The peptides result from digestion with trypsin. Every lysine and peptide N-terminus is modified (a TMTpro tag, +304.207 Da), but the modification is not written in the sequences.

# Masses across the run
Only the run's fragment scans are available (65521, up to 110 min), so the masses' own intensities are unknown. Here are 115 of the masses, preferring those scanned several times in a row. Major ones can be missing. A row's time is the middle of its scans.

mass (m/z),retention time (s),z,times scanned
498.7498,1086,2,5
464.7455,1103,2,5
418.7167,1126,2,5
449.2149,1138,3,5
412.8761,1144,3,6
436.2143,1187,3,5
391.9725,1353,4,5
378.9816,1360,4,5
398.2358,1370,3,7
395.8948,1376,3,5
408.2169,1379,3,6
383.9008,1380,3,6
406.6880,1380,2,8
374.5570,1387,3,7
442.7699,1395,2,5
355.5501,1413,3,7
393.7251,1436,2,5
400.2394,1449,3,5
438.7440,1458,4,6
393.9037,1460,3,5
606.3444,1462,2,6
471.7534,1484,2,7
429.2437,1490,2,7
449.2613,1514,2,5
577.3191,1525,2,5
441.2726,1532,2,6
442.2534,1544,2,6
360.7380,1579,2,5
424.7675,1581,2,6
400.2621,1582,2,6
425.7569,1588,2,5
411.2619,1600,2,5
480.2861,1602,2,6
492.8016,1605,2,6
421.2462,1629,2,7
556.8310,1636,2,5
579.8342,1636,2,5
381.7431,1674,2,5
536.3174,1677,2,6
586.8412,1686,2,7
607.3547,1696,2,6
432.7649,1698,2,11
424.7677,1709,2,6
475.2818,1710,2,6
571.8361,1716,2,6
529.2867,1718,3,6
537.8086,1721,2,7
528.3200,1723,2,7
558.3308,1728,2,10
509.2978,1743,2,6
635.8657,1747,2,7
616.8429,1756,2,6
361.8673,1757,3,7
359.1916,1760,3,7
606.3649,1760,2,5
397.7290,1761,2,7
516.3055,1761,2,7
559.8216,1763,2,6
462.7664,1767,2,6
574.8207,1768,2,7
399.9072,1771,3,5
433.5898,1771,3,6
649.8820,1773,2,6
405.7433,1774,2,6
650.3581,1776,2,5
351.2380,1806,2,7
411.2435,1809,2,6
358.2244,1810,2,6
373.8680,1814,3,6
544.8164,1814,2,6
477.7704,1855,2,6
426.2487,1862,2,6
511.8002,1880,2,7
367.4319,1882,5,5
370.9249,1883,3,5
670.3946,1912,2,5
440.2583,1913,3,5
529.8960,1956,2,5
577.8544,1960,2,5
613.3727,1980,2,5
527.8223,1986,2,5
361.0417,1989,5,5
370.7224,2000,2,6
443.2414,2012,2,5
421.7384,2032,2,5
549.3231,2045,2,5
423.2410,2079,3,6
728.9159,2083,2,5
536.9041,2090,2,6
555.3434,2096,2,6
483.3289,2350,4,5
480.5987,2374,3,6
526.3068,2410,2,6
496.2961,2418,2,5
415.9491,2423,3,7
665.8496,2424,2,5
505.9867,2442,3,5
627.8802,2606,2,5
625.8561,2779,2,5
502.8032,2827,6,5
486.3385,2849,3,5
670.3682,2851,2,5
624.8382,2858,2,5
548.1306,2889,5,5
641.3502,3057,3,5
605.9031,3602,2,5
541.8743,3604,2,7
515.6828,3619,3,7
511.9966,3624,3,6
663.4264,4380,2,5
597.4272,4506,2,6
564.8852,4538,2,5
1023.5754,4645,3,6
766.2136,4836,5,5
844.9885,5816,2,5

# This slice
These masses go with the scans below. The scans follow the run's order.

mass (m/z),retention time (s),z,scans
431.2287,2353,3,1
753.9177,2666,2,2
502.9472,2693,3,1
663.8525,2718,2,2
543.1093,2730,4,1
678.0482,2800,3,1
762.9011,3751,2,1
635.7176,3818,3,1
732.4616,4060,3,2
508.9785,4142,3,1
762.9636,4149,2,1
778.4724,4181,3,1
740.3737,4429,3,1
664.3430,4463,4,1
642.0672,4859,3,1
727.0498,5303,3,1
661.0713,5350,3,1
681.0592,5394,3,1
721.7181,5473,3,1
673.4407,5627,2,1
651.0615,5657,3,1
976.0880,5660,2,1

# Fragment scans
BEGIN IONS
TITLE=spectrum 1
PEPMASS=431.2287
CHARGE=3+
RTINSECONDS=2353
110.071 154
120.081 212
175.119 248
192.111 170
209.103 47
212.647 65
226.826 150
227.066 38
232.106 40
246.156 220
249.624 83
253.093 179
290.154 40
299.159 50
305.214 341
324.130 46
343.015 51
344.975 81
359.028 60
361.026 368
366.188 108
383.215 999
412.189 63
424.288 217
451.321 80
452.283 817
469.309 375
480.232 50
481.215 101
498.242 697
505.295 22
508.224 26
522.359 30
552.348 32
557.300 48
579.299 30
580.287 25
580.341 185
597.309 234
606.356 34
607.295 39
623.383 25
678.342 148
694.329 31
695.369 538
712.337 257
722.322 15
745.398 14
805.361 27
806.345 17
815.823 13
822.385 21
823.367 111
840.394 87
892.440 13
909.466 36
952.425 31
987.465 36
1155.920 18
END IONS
Proposed peptide: FQDVDHAR, probability 0.99
Annotated peaks: H immonium = 110.071, F immonium = 120.081, y1 = 175.119, y3^2 = 192.111, internal-HA = 209.103, y2 = 246.156, y4^2 = 249.624, internal-DH = 253.093, y5-18^2 = 290.154, y5^2 = 299.159, tag ion = 305.214, internal-DHA = 324.130, y3-17 = 366.188, y3 = 383.215, y7-17^2 = 412.189, a1 = 424.288, b1 = 452.283, y4-18 = 480.232, y4-17 = 481.215, y4 = 498.242, a2 = 552.348, y5-18 = 579.299, y5-17 = 580.287, b2 = 580.341, y5 = 597.309, b3-17 = 678.342, y6-18 = 694.329, b3 = 695.369, y6 = 712.337, y7-18 = 822.385, y7-17 = 823.367, y7 = 840.394, b5-17 = 892.440, b5 = 909.466

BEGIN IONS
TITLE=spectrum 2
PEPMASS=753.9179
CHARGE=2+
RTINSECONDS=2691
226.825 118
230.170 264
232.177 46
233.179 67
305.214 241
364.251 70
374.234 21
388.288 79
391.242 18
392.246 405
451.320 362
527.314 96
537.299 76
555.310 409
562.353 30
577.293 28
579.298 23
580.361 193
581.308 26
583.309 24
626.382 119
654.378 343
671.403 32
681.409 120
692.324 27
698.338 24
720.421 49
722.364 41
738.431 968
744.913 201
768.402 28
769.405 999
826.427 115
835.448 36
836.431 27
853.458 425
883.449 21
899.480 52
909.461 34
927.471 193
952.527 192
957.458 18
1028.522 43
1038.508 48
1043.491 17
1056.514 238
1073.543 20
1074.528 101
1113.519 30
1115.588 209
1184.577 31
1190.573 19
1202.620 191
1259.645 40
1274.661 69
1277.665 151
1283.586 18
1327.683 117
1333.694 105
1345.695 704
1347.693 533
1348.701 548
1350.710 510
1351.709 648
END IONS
Proposed peptide: SYVDGTEK, probability 0.99
Annotated peaks: tag ion = 305.214, a1 = 364.251, b1 = 392.246, y1 = 451.320, a2 = 527.314, b2-18 = 537.299, b2 = 555.310, y2-18 = 562.353, y2 = 580.361, a3 = 626.382, b3 = 654.378, y3 = 681.409, y4-18 = 720.421, y4 = 738.431, precursor-18^2 = 744.913, b4 = 769.405, b5 = 826.427, y5-18 = 835.448, y5-17 = 836.431, y5 = 853.458, a6 = 899.480, b6-18 = 909.461, b6 = 927.471, y6 = 952.527, a7 = 1028.522, b7-18 = 1038.508, b7 = 1056.514, y7 = 1115.588

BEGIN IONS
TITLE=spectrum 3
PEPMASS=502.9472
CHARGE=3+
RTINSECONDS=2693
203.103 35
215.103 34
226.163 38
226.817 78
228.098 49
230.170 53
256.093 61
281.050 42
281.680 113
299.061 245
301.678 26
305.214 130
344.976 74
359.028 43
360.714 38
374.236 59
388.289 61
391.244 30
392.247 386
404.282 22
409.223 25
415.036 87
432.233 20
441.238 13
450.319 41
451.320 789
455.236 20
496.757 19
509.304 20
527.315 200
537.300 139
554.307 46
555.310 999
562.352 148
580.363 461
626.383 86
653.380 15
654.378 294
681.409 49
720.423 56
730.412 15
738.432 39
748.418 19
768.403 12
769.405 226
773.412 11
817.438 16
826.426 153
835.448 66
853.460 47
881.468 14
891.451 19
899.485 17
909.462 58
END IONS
Same neutral mass as scan 2, in a different charge state and at about the same time. Shared peaks include that scan's b3, b4, b5, y1, y2, y3, y4 and y5.
Proposed peptide: SYVDGTEK, probability 0.99
Annotated peaks: internal-VD = 215.103, y1^2 = 226.163, y2-18^2 = 281.680, tag ion = 305.214, y4-18^2 = 360.714, b1 = 392.247, y1 = 451.320, a2 = 527.315, b2-18 = 537.300, b2 = 555.310, y2-18 = 562.352, y2 = 580.363, a3 = 626.383, b3 = 654.378, y3 = 681.409, y4-18 = 720.423, y4 = 738.432, b4 = 769.405, b5 = 826.426, y5-18 = 835.448, y5 = 853.460, b6-18 = 909.462

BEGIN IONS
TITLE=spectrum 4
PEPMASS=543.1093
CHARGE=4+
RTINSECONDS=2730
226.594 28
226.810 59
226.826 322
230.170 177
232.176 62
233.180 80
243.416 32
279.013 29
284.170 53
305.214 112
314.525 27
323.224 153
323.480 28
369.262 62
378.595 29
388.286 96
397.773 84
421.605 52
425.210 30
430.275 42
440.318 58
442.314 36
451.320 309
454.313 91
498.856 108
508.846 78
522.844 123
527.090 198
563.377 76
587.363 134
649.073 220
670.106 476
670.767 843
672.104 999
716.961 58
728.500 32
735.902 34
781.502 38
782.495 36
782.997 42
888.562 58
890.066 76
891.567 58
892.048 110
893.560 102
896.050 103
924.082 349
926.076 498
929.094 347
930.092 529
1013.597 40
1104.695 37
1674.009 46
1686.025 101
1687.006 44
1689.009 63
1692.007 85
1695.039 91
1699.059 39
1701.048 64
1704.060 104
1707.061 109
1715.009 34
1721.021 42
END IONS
Proposed peptide: KGLHEIKK, probability 0.90
Annotated peaks: tag ion = 305.214, b1^2 = 369.262, b2^2 = 397.773, y5^3 = 421.605, y2^2 = 442.314, y1 = 451.320, b3^2 = 454.313, y3^2 = 498.856, b4^2 = 522.844, y4^2 = 563.377, b5^2 = 587.363, y7^2 = 716.961

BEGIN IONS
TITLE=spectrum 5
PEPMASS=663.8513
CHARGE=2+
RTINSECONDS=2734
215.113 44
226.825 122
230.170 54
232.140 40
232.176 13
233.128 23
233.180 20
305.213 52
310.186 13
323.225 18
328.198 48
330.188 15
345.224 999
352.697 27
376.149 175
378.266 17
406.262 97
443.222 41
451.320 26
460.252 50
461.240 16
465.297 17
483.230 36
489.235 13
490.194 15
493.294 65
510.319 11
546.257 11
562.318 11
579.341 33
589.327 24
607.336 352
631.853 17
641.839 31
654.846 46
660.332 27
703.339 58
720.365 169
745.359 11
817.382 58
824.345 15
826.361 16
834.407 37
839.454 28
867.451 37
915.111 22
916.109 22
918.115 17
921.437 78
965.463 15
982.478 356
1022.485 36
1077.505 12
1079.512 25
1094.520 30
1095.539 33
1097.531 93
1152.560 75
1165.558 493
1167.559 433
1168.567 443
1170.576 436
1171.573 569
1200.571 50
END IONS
Proposed peptide: TSNPYDLGR, probability 0.99
Annotated peaks: y2-17 = 215.113, y2 = 232.140, tag ion = 305.213, y3-17 = 328.198, y3 = 345.224, internal-PYD = 376.149, a1 = 378.266, b1 = 406.262, y4-17 = 443.222, y4 = 460.252, a2 = 465.297, internal-PYDL = 489.235, internal-NPYD = 490.194, b2 = 493.294, internal-PYDLG = 546.257, a3 = 579.341, b3-18 = 589.327, b3 = 607.336, precursor-18^2 = 654.846, y6-17 = 703.339, y6 = 720.365, y7-17 = 817.382, y7 = 834.407, a5 = 839.454, b5 = 867.451, y8 = 921.437, b6 = 982.478

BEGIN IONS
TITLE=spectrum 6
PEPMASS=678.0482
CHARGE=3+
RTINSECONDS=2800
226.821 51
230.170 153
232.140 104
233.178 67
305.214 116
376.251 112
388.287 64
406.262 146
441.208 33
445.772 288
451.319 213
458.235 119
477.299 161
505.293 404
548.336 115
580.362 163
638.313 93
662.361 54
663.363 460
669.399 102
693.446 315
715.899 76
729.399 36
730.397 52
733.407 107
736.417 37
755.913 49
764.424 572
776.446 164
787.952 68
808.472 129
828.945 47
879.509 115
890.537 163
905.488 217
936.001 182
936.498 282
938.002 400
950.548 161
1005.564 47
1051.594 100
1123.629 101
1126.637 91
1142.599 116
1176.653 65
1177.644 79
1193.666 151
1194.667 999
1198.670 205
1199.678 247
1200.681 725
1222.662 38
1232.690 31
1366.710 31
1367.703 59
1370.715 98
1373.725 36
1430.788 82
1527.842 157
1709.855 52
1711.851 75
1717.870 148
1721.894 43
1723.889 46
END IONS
Proposed peptide: AEPPTNLDKPEGR, probability 0.99
Annotated peaks: y2 = 232.140, tag ion = 305.214, b1 = 376.251, y4-17 = 441.208, y5^2 = 445.772, y4 = 458.235, a2 = 477.299, b2 = 505.293, internal-PPTNLD = 638.313, y10^2 = 715.899, y11-17^2 = 755.913, y11^2 = 764.424, b9^2 = 787.952, y12^2 = 828.945, y5 = 890.537, y6 = 1005.564, b8 = 1142.599, y8 = 1232.690, y10 = 1430.788, y11 = 1527.842

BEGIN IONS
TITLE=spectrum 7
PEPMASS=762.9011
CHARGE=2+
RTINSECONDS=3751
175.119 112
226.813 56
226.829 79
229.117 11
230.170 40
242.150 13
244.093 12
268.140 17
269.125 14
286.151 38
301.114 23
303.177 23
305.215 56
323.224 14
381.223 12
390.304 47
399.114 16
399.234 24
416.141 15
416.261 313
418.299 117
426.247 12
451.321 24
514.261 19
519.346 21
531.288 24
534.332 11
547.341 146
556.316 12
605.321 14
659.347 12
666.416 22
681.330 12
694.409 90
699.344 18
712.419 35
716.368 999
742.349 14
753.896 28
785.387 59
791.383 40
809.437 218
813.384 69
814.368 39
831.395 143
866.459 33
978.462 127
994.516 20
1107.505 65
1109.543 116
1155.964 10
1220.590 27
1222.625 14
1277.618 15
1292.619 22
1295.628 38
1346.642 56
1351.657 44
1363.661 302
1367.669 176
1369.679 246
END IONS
Proposed peptide: LEFN[Deamidated]GQDLQR, probability 0.99
Annotated peaks: y1 = 175.119, internal-DL = 229.117, internal-LQ = 242.150, internal-QD = 244.093, y2-17 = 286.151, internal-N[Deamidated]GQ = 301.114, y2 = 303.177, tag ion = 305.215, a1 = 390.304, y3-17 = 399.234, internal-N[Deamidated]GQD = 416.141, y3 = 416.261, b1 = 418.299, y4-17 = 514.261, a2 = 519.346, y4 = 531.288, b2 = 547.341, y5 = 659.347, a3 = 666.416, b3 = 694.409, y6-17 = 699.344, y6 = 716.368, precursor-18^2 = 753.896, b4 = 809.437, y7-18 = 813.384, y7-17 = 814.368, y7 = 831.395, b5 = 866.459, y8 = 978.462, b6 = 994.516, y9 = 1107.505, b7 = 1109.543, b8 = 1222.625

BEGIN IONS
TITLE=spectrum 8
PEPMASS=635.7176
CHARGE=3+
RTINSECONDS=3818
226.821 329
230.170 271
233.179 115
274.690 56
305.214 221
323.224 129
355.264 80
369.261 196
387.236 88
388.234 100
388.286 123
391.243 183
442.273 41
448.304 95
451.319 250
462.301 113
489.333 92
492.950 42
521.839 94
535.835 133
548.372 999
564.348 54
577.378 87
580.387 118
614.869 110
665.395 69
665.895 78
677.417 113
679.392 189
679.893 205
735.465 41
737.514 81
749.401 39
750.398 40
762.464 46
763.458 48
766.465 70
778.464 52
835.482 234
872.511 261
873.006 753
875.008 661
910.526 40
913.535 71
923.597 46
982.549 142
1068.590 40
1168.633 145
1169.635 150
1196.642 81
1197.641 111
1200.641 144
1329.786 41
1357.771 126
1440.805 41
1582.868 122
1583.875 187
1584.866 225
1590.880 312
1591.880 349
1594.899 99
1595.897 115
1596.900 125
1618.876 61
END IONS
Proposed peptide: KWFGTEPK, probability 0.99
Annotated peaks: y2^2 = 274.690, tag ion = 305.214, b1^2 = 369.261, y1 = 451.319, b2^2 = 462.301, b3^2 = 535.835, y2 = 548.372, b4^2 = 564.348, b5^2 = 614.869, y3 = 677.417, b6^2 = 679.392, b6^2 13C = 679.893, b1 = 737.514, y4 = 778.464, y5 = 835.482, b2 = 923.597, y6 = 982.549, y7 = 1168.633, y7 13C = 1169.635, a6 = 1329.786, b6 = 1357.771

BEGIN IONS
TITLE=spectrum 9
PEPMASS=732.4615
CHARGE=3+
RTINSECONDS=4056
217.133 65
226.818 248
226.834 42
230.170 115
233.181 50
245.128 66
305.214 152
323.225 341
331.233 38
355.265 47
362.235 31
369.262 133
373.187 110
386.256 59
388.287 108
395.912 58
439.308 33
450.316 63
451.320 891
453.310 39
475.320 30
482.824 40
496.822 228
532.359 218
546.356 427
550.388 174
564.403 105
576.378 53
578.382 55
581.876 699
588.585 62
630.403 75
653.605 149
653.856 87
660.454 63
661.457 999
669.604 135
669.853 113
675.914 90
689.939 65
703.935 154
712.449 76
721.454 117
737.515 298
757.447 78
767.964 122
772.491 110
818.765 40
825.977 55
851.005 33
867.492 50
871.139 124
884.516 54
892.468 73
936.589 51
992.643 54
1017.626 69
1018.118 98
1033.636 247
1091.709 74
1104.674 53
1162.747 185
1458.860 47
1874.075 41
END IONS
Proposed peptide: KPASVAPFQPLK, probability 0.99
Annotated peaks: internal-PF-28 = 217.133, internal-PF = 245.128, tag ion = 305.214, y3^2 = 331.233, b1^2 = 369.262, internal-PFQ = 373.187, y1 = 451.320, b3^2 = 453.310, b4^2 = 496.822, b5^2 = 546.356, y2 = 564.403, b6^2 = 581.876, b7^2 = 630.403, y3 = 661.457, b8^2 = 703.935, b1 = 737.515, b9^2 = 767.964, y4-17 = 772.491, y5 = 936.589, b4 = 992.643, y6 = 1033.636, b5 = 1091.709, y7 = 1104.674, b6 = 1162.747, y11 = 1458.860

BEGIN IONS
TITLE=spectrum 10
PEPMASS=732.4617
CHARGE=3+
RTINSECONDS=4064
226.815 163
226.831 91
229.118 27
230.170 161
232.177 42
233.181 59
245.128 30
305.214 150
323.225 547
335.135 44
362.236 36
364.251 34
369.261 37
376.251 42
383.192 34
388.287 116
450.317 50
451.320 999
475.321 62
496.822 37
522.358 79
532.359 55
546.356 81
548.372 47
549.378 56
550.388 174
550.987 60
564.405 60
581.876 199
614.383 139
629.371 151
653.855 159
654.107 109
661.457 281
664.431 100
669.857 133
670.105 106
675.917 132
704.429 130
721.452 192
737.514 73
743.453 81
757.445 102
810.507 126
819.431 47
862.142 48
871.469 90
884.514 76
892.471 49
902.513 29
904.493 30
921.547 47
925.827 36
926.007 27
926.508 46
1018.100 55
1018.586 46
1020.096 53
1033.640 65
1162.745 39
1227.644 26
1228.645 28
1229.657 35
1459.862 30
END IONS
Same precursor as scan 9 and at about the same time. Recurring here: that scan's b4^2, b5^2, b6, b6^2, y1, y2, y3 and y6.
Proposed peptide: KPASVAPFQPLK, probability 0.99
Annotated peaks: tag ion = 305.214, b1^2 = 369.261, y1 = 451.320, b4^2 = 496.822, b5^2 = 546.356, y2 = 564.405, b6^2 = 581.876, y3 = 661.457, b1 = 737.514, y6 = 1033.640, b6 = 1162.745

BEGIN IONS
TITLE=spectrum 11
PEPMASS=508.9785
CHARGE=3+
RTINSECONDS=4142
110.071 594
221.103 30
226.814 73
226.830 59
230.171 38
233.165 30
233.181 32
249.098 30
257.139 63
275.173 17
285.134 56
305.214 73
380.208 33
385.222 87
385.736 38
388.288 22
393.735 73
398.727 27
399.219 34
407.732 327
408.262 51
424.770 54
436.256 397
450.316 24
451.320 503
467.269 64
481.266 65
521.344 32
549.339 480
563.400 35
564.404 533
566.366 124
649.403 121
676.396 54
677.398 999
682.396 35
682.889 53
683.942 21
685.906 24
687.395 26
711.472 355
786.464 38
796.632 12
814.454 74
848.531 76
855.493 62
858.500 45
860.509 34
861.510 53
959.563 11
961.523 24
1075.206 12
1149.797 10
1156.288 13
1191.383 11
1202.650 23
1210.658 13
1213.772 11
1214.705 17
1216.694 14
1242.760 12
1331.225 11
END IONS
Proposed peptide: MLQHFIK, probability 0.99
Annotated peaks: H immonium = 110.071, internal-HF-28 = 257.139, internal-HF = 285.134, tag ion = 305.214, b4-18^2 = 398.727, b4-17^2 = 399.219, b4^2 = 407.732, a1 = 408.262, y4^2 = 424.770, b1 = 436.256, y1 = 451.320, b5^2 = 481.266, a2 = 521.344, b2 = 549.339, y2 = 564.404, a3 = 649.403, b3 = 677.398, y3 = 711.472, a4 = 786.464, b4 = 814.454, y4 = 848.531, y5-17 = 959.563, b5 = 961.523

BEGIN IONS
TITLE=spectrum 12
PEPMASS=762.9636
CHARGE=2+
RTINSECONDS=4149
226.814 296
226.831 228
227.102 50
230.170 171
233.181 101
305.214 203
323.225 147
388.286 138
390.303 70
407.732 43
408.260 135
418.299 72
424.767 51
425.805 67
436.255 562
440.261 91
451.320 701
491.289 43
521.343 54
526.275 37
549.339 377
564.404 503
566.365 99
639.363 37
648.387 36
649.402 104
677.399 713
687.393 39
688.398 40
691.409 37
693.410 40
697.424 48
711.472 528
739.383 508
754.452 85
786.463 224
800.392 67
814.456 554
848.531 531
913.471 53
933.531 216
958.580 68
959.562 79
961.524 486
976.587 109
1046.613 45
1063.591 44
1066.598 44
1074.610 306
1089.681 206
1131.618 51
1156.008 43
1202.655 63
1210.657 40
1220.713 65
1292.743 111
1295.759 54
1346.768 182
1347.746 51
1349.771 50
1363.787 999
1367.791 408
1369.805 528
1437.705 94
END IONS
The same neutral mass as scan 11, at another charge and at about the same time. Shared peaks include scan 11's b4, b4^2, b5, y1, y2, y3, y4 and y4^2.
Proposed peptide: MLQHFIK, probability 0.99
Annotated peaks: tag ion = 305.214, b4^2 = 407.732, a1 = 408.260, y4^2 = 424.767, b1 = 436.255, y1 = 451.320, a2 = 521.343, internal-LQHF = 526.275, b2 = 549.339, y2 = 564.404, a3 = 649.402, b3 = 677.399, y3 = 711.472, precursor-17^2 = 754.452, a4 = 786.463, b4 = 814.456, y4 = 848.531, a5 = 933.531, y5-17 = 959.562, b5 = 961.524, y5 = 976.587, a6 = 1046.613, b6 = 1074.610, y6 = 1089.681

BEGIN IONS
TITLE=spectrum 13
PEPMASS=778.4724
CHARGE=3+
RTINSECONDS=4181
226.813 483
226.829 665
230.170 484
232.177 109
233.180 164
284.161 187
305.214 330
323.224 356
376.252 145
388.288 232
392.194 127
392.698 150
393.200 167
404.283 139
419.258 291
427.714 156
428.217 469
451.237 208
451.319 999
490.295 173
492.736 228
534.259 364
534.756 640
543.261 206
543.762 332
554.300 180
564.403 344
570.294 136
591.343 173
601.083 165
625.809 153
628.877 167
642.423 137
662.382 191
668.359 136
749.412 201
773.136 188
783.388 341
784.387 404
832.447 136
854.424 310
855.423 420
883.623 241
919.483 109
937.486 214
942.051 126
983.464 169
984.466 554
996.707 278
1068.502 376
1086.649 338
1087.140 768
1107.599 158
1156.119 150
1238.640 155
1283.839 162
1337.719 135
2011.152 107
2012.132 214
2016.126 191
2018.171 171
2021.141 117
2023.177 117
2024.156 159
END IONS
Proposed peptide: NATASTSLGMVLKK, probability 0.99
Annotated peaks: tag ion = 305.214, b1 = 419.258, y1 = 451.319, b2 = 490.295, b3 = 591.343, y6^2 = 642.423, b4 = 662.382, b5 = 749.412, b6-18 = 832.447, y2 = 883.623, b7-18 = 919.483, b7 = 937.486, b13^2 = 942.051, y3 = 996.707, b9 = 1107.599, b10 = 1238.640, y6 = 1283.839, b11 = 1337.719

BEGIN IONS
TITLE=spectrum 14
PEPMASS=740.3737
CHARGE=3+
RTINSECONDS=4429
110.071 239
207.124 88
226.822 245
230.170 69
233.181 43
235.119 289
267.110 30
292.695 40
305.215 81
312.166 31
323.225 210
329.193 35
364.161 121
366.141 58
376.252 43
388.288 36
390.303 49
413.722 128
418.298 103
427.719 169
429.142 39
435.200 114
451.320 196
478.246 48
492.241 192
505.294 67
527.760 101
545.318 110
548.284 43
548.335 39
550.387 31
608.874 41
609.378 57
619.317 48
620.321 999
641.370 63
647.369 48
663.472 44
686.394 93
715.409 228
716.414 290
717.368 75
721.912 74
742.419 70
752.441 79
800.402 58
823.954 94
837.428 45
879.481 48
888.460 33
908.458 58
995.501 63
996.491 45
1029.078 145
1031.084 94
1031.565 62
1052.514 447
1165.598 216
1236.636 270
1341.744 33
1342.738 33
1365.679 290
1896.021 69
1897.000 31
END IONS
Proposed peptide: AEDPHEAIGSAYEWIAR, probability 0.99
Annotated peaks: H immonium = 110.071, internal-PH-28 = 207.124, internal-PH = 235.119, internal-HE = 267.110, tag ion = 305.215, internal-PHE = 364.161, b1 = 376.252, b5^2 = 427.719, internal-PHEA = 435.200, b6^2 = 492.241, b2 = 505.294, b7^2 = 527.760, y4 = 545.318, internal-PHEAI = 548.284, b3 = 620.321, b4 = 717.368, y14^2 = 800.402, y6 = 837.428, y7 = 908.458, y8 = 995.501, y9 = 1052.514, y10 = 1165.598, y11 = 1236.636, y12 = 1365.679

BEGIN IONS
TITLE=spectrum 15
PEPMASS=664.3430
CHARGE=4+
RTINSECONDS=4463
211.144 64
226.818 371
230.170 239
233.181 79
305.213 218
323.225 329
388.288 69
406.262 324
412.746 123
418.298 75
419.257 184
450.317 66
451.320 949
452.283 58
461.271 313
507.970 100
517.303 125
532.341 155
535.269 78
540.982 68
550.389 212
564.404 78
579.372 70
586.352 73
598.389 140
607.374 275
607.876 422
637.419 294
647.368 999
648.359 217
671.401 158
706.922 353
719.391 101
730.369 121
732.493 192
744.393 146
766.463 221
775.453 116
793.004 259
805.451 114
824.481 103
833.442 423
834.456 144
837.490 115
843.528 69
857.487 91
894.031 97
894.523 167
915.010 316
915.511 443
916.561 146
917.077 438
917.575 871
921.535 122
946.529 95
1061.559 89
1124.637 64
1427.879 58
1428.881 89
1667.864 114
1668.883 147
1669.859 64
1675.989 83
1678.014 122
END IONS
Proposed peptide: NIDWLDGEGNDQVQESVK, probability 0.99
Annotated peaks: tag ion = 305.213, b1 = 419.257, y1 = 451.320, b2 = 532.341, y2 = 550.389, y3 = 637.419, b3 = 647.368, y4 = 766.463, a4 = 805.451, b4 = 833.442, y5 = 894.523, b5 = 946.529, b6 = 1061.559

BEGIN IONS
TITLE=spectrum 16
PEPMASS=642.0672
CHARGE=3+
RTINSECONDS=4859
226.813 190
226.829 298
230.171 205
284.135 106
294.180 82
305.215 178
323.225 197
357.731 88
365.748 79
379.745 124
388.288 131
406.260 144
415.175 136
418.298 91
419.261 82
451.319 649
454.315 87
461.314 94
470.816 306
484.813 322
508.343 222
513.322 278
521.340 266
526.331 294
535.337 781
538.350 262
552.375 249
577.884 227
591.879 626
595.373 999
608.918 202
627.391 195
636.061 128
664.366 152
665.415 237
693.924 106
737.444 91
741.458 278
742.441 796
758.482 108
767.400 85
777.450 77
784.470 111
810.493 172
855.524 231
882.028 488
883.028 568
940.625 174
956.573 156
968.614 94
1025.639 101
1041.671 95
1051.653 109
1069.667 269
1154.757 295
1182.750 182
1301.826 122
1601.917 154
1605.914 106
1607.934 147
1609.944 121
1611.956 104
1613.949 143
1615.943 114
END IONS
Proposed peptide: RVPTPLTLFGSK, probability 0.99
Annotated peaks: tag ion = 305.215, b4^2 = 379.745, y1 = 451.319, b1 = 461.314, b6^2 = 484.813, b7-18^2 = 526.331, b7^2 = 535.337, y2 = 538.350, b8^2 = 591.879, y3 = 595.373, precursor-18^3 = 636.061, b9^2 = 665.415, b10^2 = 693.924, b11^2 = 737.444, b4-17 = 741.458, y4 = 742.441, b4 = 758.482, a6 = 940.625, y6 = 956.573, b6 = 968.614, a7 = 1041.671, b7-18 = 1051.653, b7 = 1069.667, a8 = 1154.757, b8 = 1182.750

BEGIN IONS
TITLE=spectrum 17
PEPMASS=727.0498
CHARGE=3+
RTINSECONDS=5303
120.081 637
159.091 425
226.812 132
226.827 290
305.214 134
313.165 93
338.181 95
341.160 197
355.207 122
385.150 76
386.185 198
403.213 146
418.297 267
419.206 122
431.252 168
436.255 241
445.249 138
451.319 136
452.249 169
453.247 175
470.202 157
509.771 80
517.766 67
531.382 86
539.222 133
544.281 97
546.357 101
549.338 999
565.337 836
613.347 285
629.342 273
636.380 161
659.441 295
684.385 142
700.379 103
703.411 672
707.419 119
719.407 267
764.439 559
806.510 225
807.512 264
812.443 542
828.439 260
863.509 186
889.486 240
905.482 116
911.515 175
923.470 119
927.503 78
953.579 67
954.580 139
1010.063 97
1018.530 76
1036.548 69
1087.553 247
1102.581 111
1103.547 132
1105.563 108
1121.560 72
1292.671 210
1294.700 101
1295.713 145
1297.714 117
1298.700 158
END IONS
Proposed peptide: MLPGWESFVGAAPIPM[Oxidation]R, probability 0.95; else M[Oxidation]LPGWESFVGAAPIPMR, probability 0.05
Annotated peaks for the first candidate: F immonium = 120.081, W immonium = 159.091, tag ion = 305.214, internal-PGW = 341.160, y3-64 = 355.207, y3 = 419.206, b1 = 436.255, internal-PGWE = 470.202, b2 = 549.338, y5 = 629.342, y6-64 = 636.380, y6 = 700.379, b4 = 703.411, y7-64 = 707.419, y8-64 = 764.439, y8 = 828.439, y9-64 = 863.509, b5 = 889.486, y9 = 927.503, b6 = 1018.530, b7-18 = 1087.553, b7 = 1105.563

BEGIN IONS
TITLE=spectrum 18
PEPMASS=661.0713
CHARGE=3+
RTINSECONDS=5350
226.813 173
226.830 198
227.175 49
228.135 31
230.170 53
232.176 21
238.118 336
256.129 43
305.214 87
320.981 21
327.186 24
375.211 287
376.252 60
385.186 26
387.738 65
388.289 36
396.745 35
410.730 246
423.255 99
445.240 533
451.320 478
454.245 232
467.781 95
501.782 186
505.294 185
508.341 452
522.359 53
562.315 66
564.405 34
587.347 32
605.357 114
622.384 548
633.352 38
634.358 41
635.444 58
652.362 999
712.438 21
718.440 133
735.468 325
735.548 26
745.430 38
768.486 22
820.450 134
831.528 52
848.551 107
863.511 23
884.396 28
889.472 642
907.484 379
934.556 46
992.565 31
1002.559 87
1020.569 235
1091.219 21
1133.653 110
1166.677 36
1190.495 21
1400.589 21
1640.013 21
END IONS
Proposed peptide: AEFPASLLILNGK, probability 0.99
Annotated peaks: internal-LL = 227.175, internal-LN = 228.135, internal-PAS-18 = 238.118, internal-PAS = 256.129, tag ion = 305.214, b1 = 376.252, y1 = 451.320, b2 = 505.294, y2 = 508.341, y3-17 = 605.357, y3 = 622.384, b3-18 = 634.358, b3 = 652.362, y4-17 = 718.440, y4 = 735.468, b5 = 820.450, y5-17 = 831.528, y5 = 848.551, b6-18 = 889.472, b6 = 907.484, b7-18 = 1002.559, b7 = 1020.569, b8 = 1133.653

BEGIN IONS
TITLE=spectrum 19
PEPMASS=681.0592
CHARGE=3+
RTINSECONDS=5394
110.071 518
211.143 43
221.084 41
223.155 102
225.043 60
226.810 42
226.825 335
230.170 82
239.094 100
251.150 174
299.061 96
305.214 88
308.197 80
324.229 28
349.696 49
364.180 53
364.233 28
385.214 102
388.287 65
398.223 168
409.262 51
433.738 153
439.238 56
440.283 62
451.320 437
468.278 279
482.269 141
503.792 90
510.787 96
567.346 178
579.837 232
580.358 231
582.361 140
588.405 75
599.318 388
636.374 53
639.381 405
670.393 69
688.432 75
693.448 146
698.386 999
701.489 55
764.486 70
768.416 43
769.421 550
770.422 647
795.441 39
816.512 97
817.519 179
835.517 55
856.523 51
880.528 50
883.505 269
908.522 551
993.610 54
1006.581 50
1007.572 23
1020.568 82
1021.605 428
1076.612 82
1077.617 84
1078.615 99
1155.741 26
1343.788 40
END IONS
Proposed peptide: YMVPLIHLMGMK, probability 0.99
Annotated peaks: H immonium = 110.071, internal-PL = 211.143, internal-IH-28 = 223.155, internal-IH = 251.150, tag ion = 305.214, internal-PLI = 324.229, internal-LIH = 364.233, a1 = 440.283, y1 = 451.320, b1 = 468.278, y6^2 = 510.787, b7^2 = 579.837, y2 = 582.361, b2 = 599.318, b8^2 = 636.374, y3 = 639.381, a3 = 670.393, b3 = 698.386, y4 = 770.422, b4 = 795.441, a5 = 880.528, y5 = 883.505, b5 = 908.522, a6 = 993.610, y6 = 1020.568, b6 = 1021.605, y9 = 1343.788

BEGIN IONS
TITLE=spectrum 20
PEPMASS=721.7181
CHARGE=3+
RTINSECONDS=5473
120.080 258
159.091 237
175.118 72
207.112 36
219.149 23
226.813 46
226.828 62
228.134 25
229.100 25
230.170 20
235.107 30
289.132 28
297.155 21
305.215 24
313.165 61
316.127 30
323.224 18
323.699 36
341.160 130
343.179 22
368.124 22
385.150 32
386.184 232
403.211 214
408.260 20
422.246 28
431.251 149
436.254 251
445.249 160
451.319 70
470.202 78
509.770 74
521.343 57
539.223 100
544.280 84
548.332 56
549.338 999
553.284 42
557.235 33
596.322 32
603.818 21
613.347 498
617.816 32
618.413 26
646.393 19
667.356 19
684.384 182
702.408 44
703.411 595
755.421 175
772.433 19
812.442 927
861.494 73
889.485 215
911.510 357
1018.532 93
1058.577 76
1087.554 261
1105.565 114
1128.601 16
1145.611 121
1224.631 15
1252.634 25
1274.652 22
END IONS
Against scan 17, this peptide measures about 16.00 Da lighter. The peaks in common include that scan's b1, b2, b4, b5, b6 and b7. Shifted by that mass: that scan's y3 to 403.211, y5 to 613.347, y6 to 684.384, y8 to 812.442, y9 to 911.510.
Proposed peptide: MLPGWESFVGAAPIPMR, probability 0.99
Annotated peaks: F immonium = 120.080, W immonium = 159.091, y1 = 175.118, internal-SF-28 = 207.112, internal-VGA = 228.134, internal-PM = 229.100, internal-SF = 235.107, y2-17 = 289.132, internal-GAAP = 297.155, tag ion = 305.215, internal-WE = 316.127, internal-PGW = 341.160, y3-17 = 386.184, y3 = 403.211, a1 = 408.260, b1 = 436.254, internal-PGWE = 470.202, a2 = 521.343, b2 = 549.338, internal-PGWES = 557.235, y5-17 = 596.322, y5 = 613.347, b3 = 646.393, y6-17 = 667.356, y6 = 684.384, b4 = 703.411, y7 = 755.421, y8 = 812.442, a5 = 861.494, b5 = 889.485, y9 = 911.510, b6 = 1018.532, y10 = 1058.577, b7-18 = 1087.554, b7 = 1105.565, y11 = 1145.611, a8 = 1224.631, b8 = 1252.634, y12 = 1274.652

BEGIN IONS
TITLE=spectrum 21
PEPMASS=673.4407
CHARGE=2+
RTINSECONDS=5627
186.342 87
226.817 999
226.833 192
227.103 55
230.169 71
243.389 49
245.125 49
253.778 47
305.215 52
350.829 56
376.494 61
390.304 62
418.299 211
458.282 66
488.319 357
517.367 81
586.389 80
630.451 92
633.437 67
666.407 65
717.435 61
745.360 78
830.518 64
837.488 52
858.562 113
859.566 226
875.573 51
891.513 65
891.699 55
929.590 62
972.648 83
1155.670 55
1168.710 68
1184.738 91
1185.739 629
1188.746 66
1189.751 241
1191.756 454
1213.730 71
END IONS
Proposed peptide: LVILDILSR, probability 0.95
Annotated peaks: y2-17 = 245.125, tag ion = 305.215, a1 = 390.304, b1 = 418.299, y4 = 488.319, b2 = 517.367, b3 = 630.451, b5 = 858.562

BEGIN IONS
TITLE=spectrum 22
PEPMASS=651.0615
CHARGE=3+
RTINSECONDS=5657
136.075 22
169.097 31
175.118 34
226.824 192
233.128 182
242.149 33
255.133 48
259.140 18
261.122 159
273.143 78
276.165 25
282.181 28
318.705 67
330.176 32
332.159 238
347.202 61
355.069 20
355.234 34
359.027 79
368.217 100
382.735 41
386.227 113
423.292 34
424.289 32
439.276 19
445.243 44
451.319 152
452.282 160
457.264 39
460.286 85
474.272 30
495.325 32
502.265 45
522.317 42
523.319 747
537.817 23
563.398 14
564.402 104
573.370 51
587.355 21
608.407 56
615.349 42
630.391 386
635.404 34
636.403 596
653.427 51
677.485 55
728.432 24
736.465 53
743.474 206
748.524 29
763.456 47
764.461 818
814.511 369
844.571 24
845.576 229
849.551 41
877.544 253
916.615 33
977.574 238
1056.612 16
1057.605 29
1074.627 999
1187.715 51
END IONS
Proposed peptide: FAIQIPYALGIIATR, probability 0.99
Annotated peaks: Y immonium = 136.075, y1 = 175.118, internal-PY-28 = 233.128, internal-IQ = 242.149, y2-17 = 259.140, internal-PY = 261.122, y2 = 276.165, y3-17 = 330.176, internal-PYA = 332.159, y3 = 347.202, internal-IQI = 355.234, a1 = 424.289, internal-IPYA = 445.243, b1 = 452.282, y4 = 460.286, a2 = 495.325, internal-QIPY = 502.265, b2 = 523.319, y10^2 = 537.817, y5 = 573.370, a3 = 608.407, internal-PYALGI = 615.349, y6 = 630.391, b3 = 636.403, a4 = 736.465, y7 = 743.474, b4 = 764.461, y8 = 814.511, a5 = 849.551, b5 = 877.544, y9 = 977.574, y10-18 = 1056.612, y10-17 = 1057.605, y10 = 1074.627, y11 = 1187.715

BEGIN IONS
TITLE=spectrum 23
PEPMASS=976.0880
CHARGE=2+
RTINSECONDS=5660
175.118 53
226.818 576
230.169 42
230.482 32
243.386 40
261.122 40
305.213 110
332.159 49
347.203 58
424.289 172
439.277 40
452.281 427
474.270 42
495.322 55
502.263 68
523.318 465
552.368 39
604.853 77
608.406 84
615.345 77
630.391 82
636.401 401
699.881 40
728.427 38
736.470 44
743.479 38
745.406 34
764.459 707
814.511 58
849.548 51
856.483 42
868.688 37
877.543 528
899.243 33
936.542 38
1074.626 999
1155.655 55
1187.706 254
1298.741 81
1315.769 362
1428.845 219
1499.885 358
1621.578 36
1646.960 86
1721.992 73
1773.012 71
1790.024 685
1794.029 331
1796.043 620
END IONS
The same neutral mass as scan 22, in a different charge state and at about the same time. Shared peaks include scan 22's b5, y1, y3, y6, y7, y8, y10 and y11.
Proposed peptide: FAIQIPYALGIIATR, probability 0.99
Annotated peaks: y1 = 175.118, internal-PY = 261.122, tag ion = 305.213, internal-PYA = 332.159, y3 = 347.203, a1 = 424.289, b1 = 452.281, a2 = 495.322, internal-QIPY = 502.263, b2 = 523.318, a3 = 608.406, internal-PYALGI = 615.345, y6 = 630.391, b3 = 636.401, y7 = 743.479, b4 = 764.459, y8 = 814.511, a5 = 849.548, b5 = 877.543, y10 = 1074.626, y11 = 1187.706, y12-17 = 1298.741, y12 = 1315.769, y13 = 1428.845, y14 = 1499.885

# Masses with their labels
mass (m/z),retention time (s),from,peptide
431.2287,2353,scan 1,FQDVDHAR
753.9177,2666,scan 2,SYVDGTEK
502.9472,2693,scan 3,SYVDGTEK
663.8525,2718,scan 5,TSNPYDLGR
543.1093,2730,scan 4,KGLHEIKK
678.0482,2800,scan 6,AEPPTNLDKPEGR
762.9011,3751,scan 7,LEFN[Deamidated]GQDLQR
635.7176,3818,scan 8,KWFGTEPK
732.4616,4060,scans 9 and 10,KPASVAPFQPLK
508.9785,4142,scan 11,MLQHFIK
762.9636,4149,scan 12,MLQHFIK
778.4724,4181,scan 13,NATASTSLGMVLKK
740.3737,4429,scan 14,AEDPHEAIGSAYEWIAR
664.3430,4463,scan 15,NIDWLDGEGNDQVQESVK
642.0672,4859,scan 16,RVPTPLTLFGSK
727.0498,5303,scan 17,MLPGWESFVGAAPIPM[Oxidation]R (site uncertain)
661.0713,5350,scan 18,AEFPASLLILNGK
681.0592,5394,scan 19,YMVPLIHLMGMK
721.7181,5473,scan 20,MLPGWESFVGAAPIPMR
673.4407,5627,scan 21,LVILDILSR
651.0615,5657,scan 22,FAIQIPYALGIIATR
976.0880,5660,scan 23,FAIQIPYALGIIATR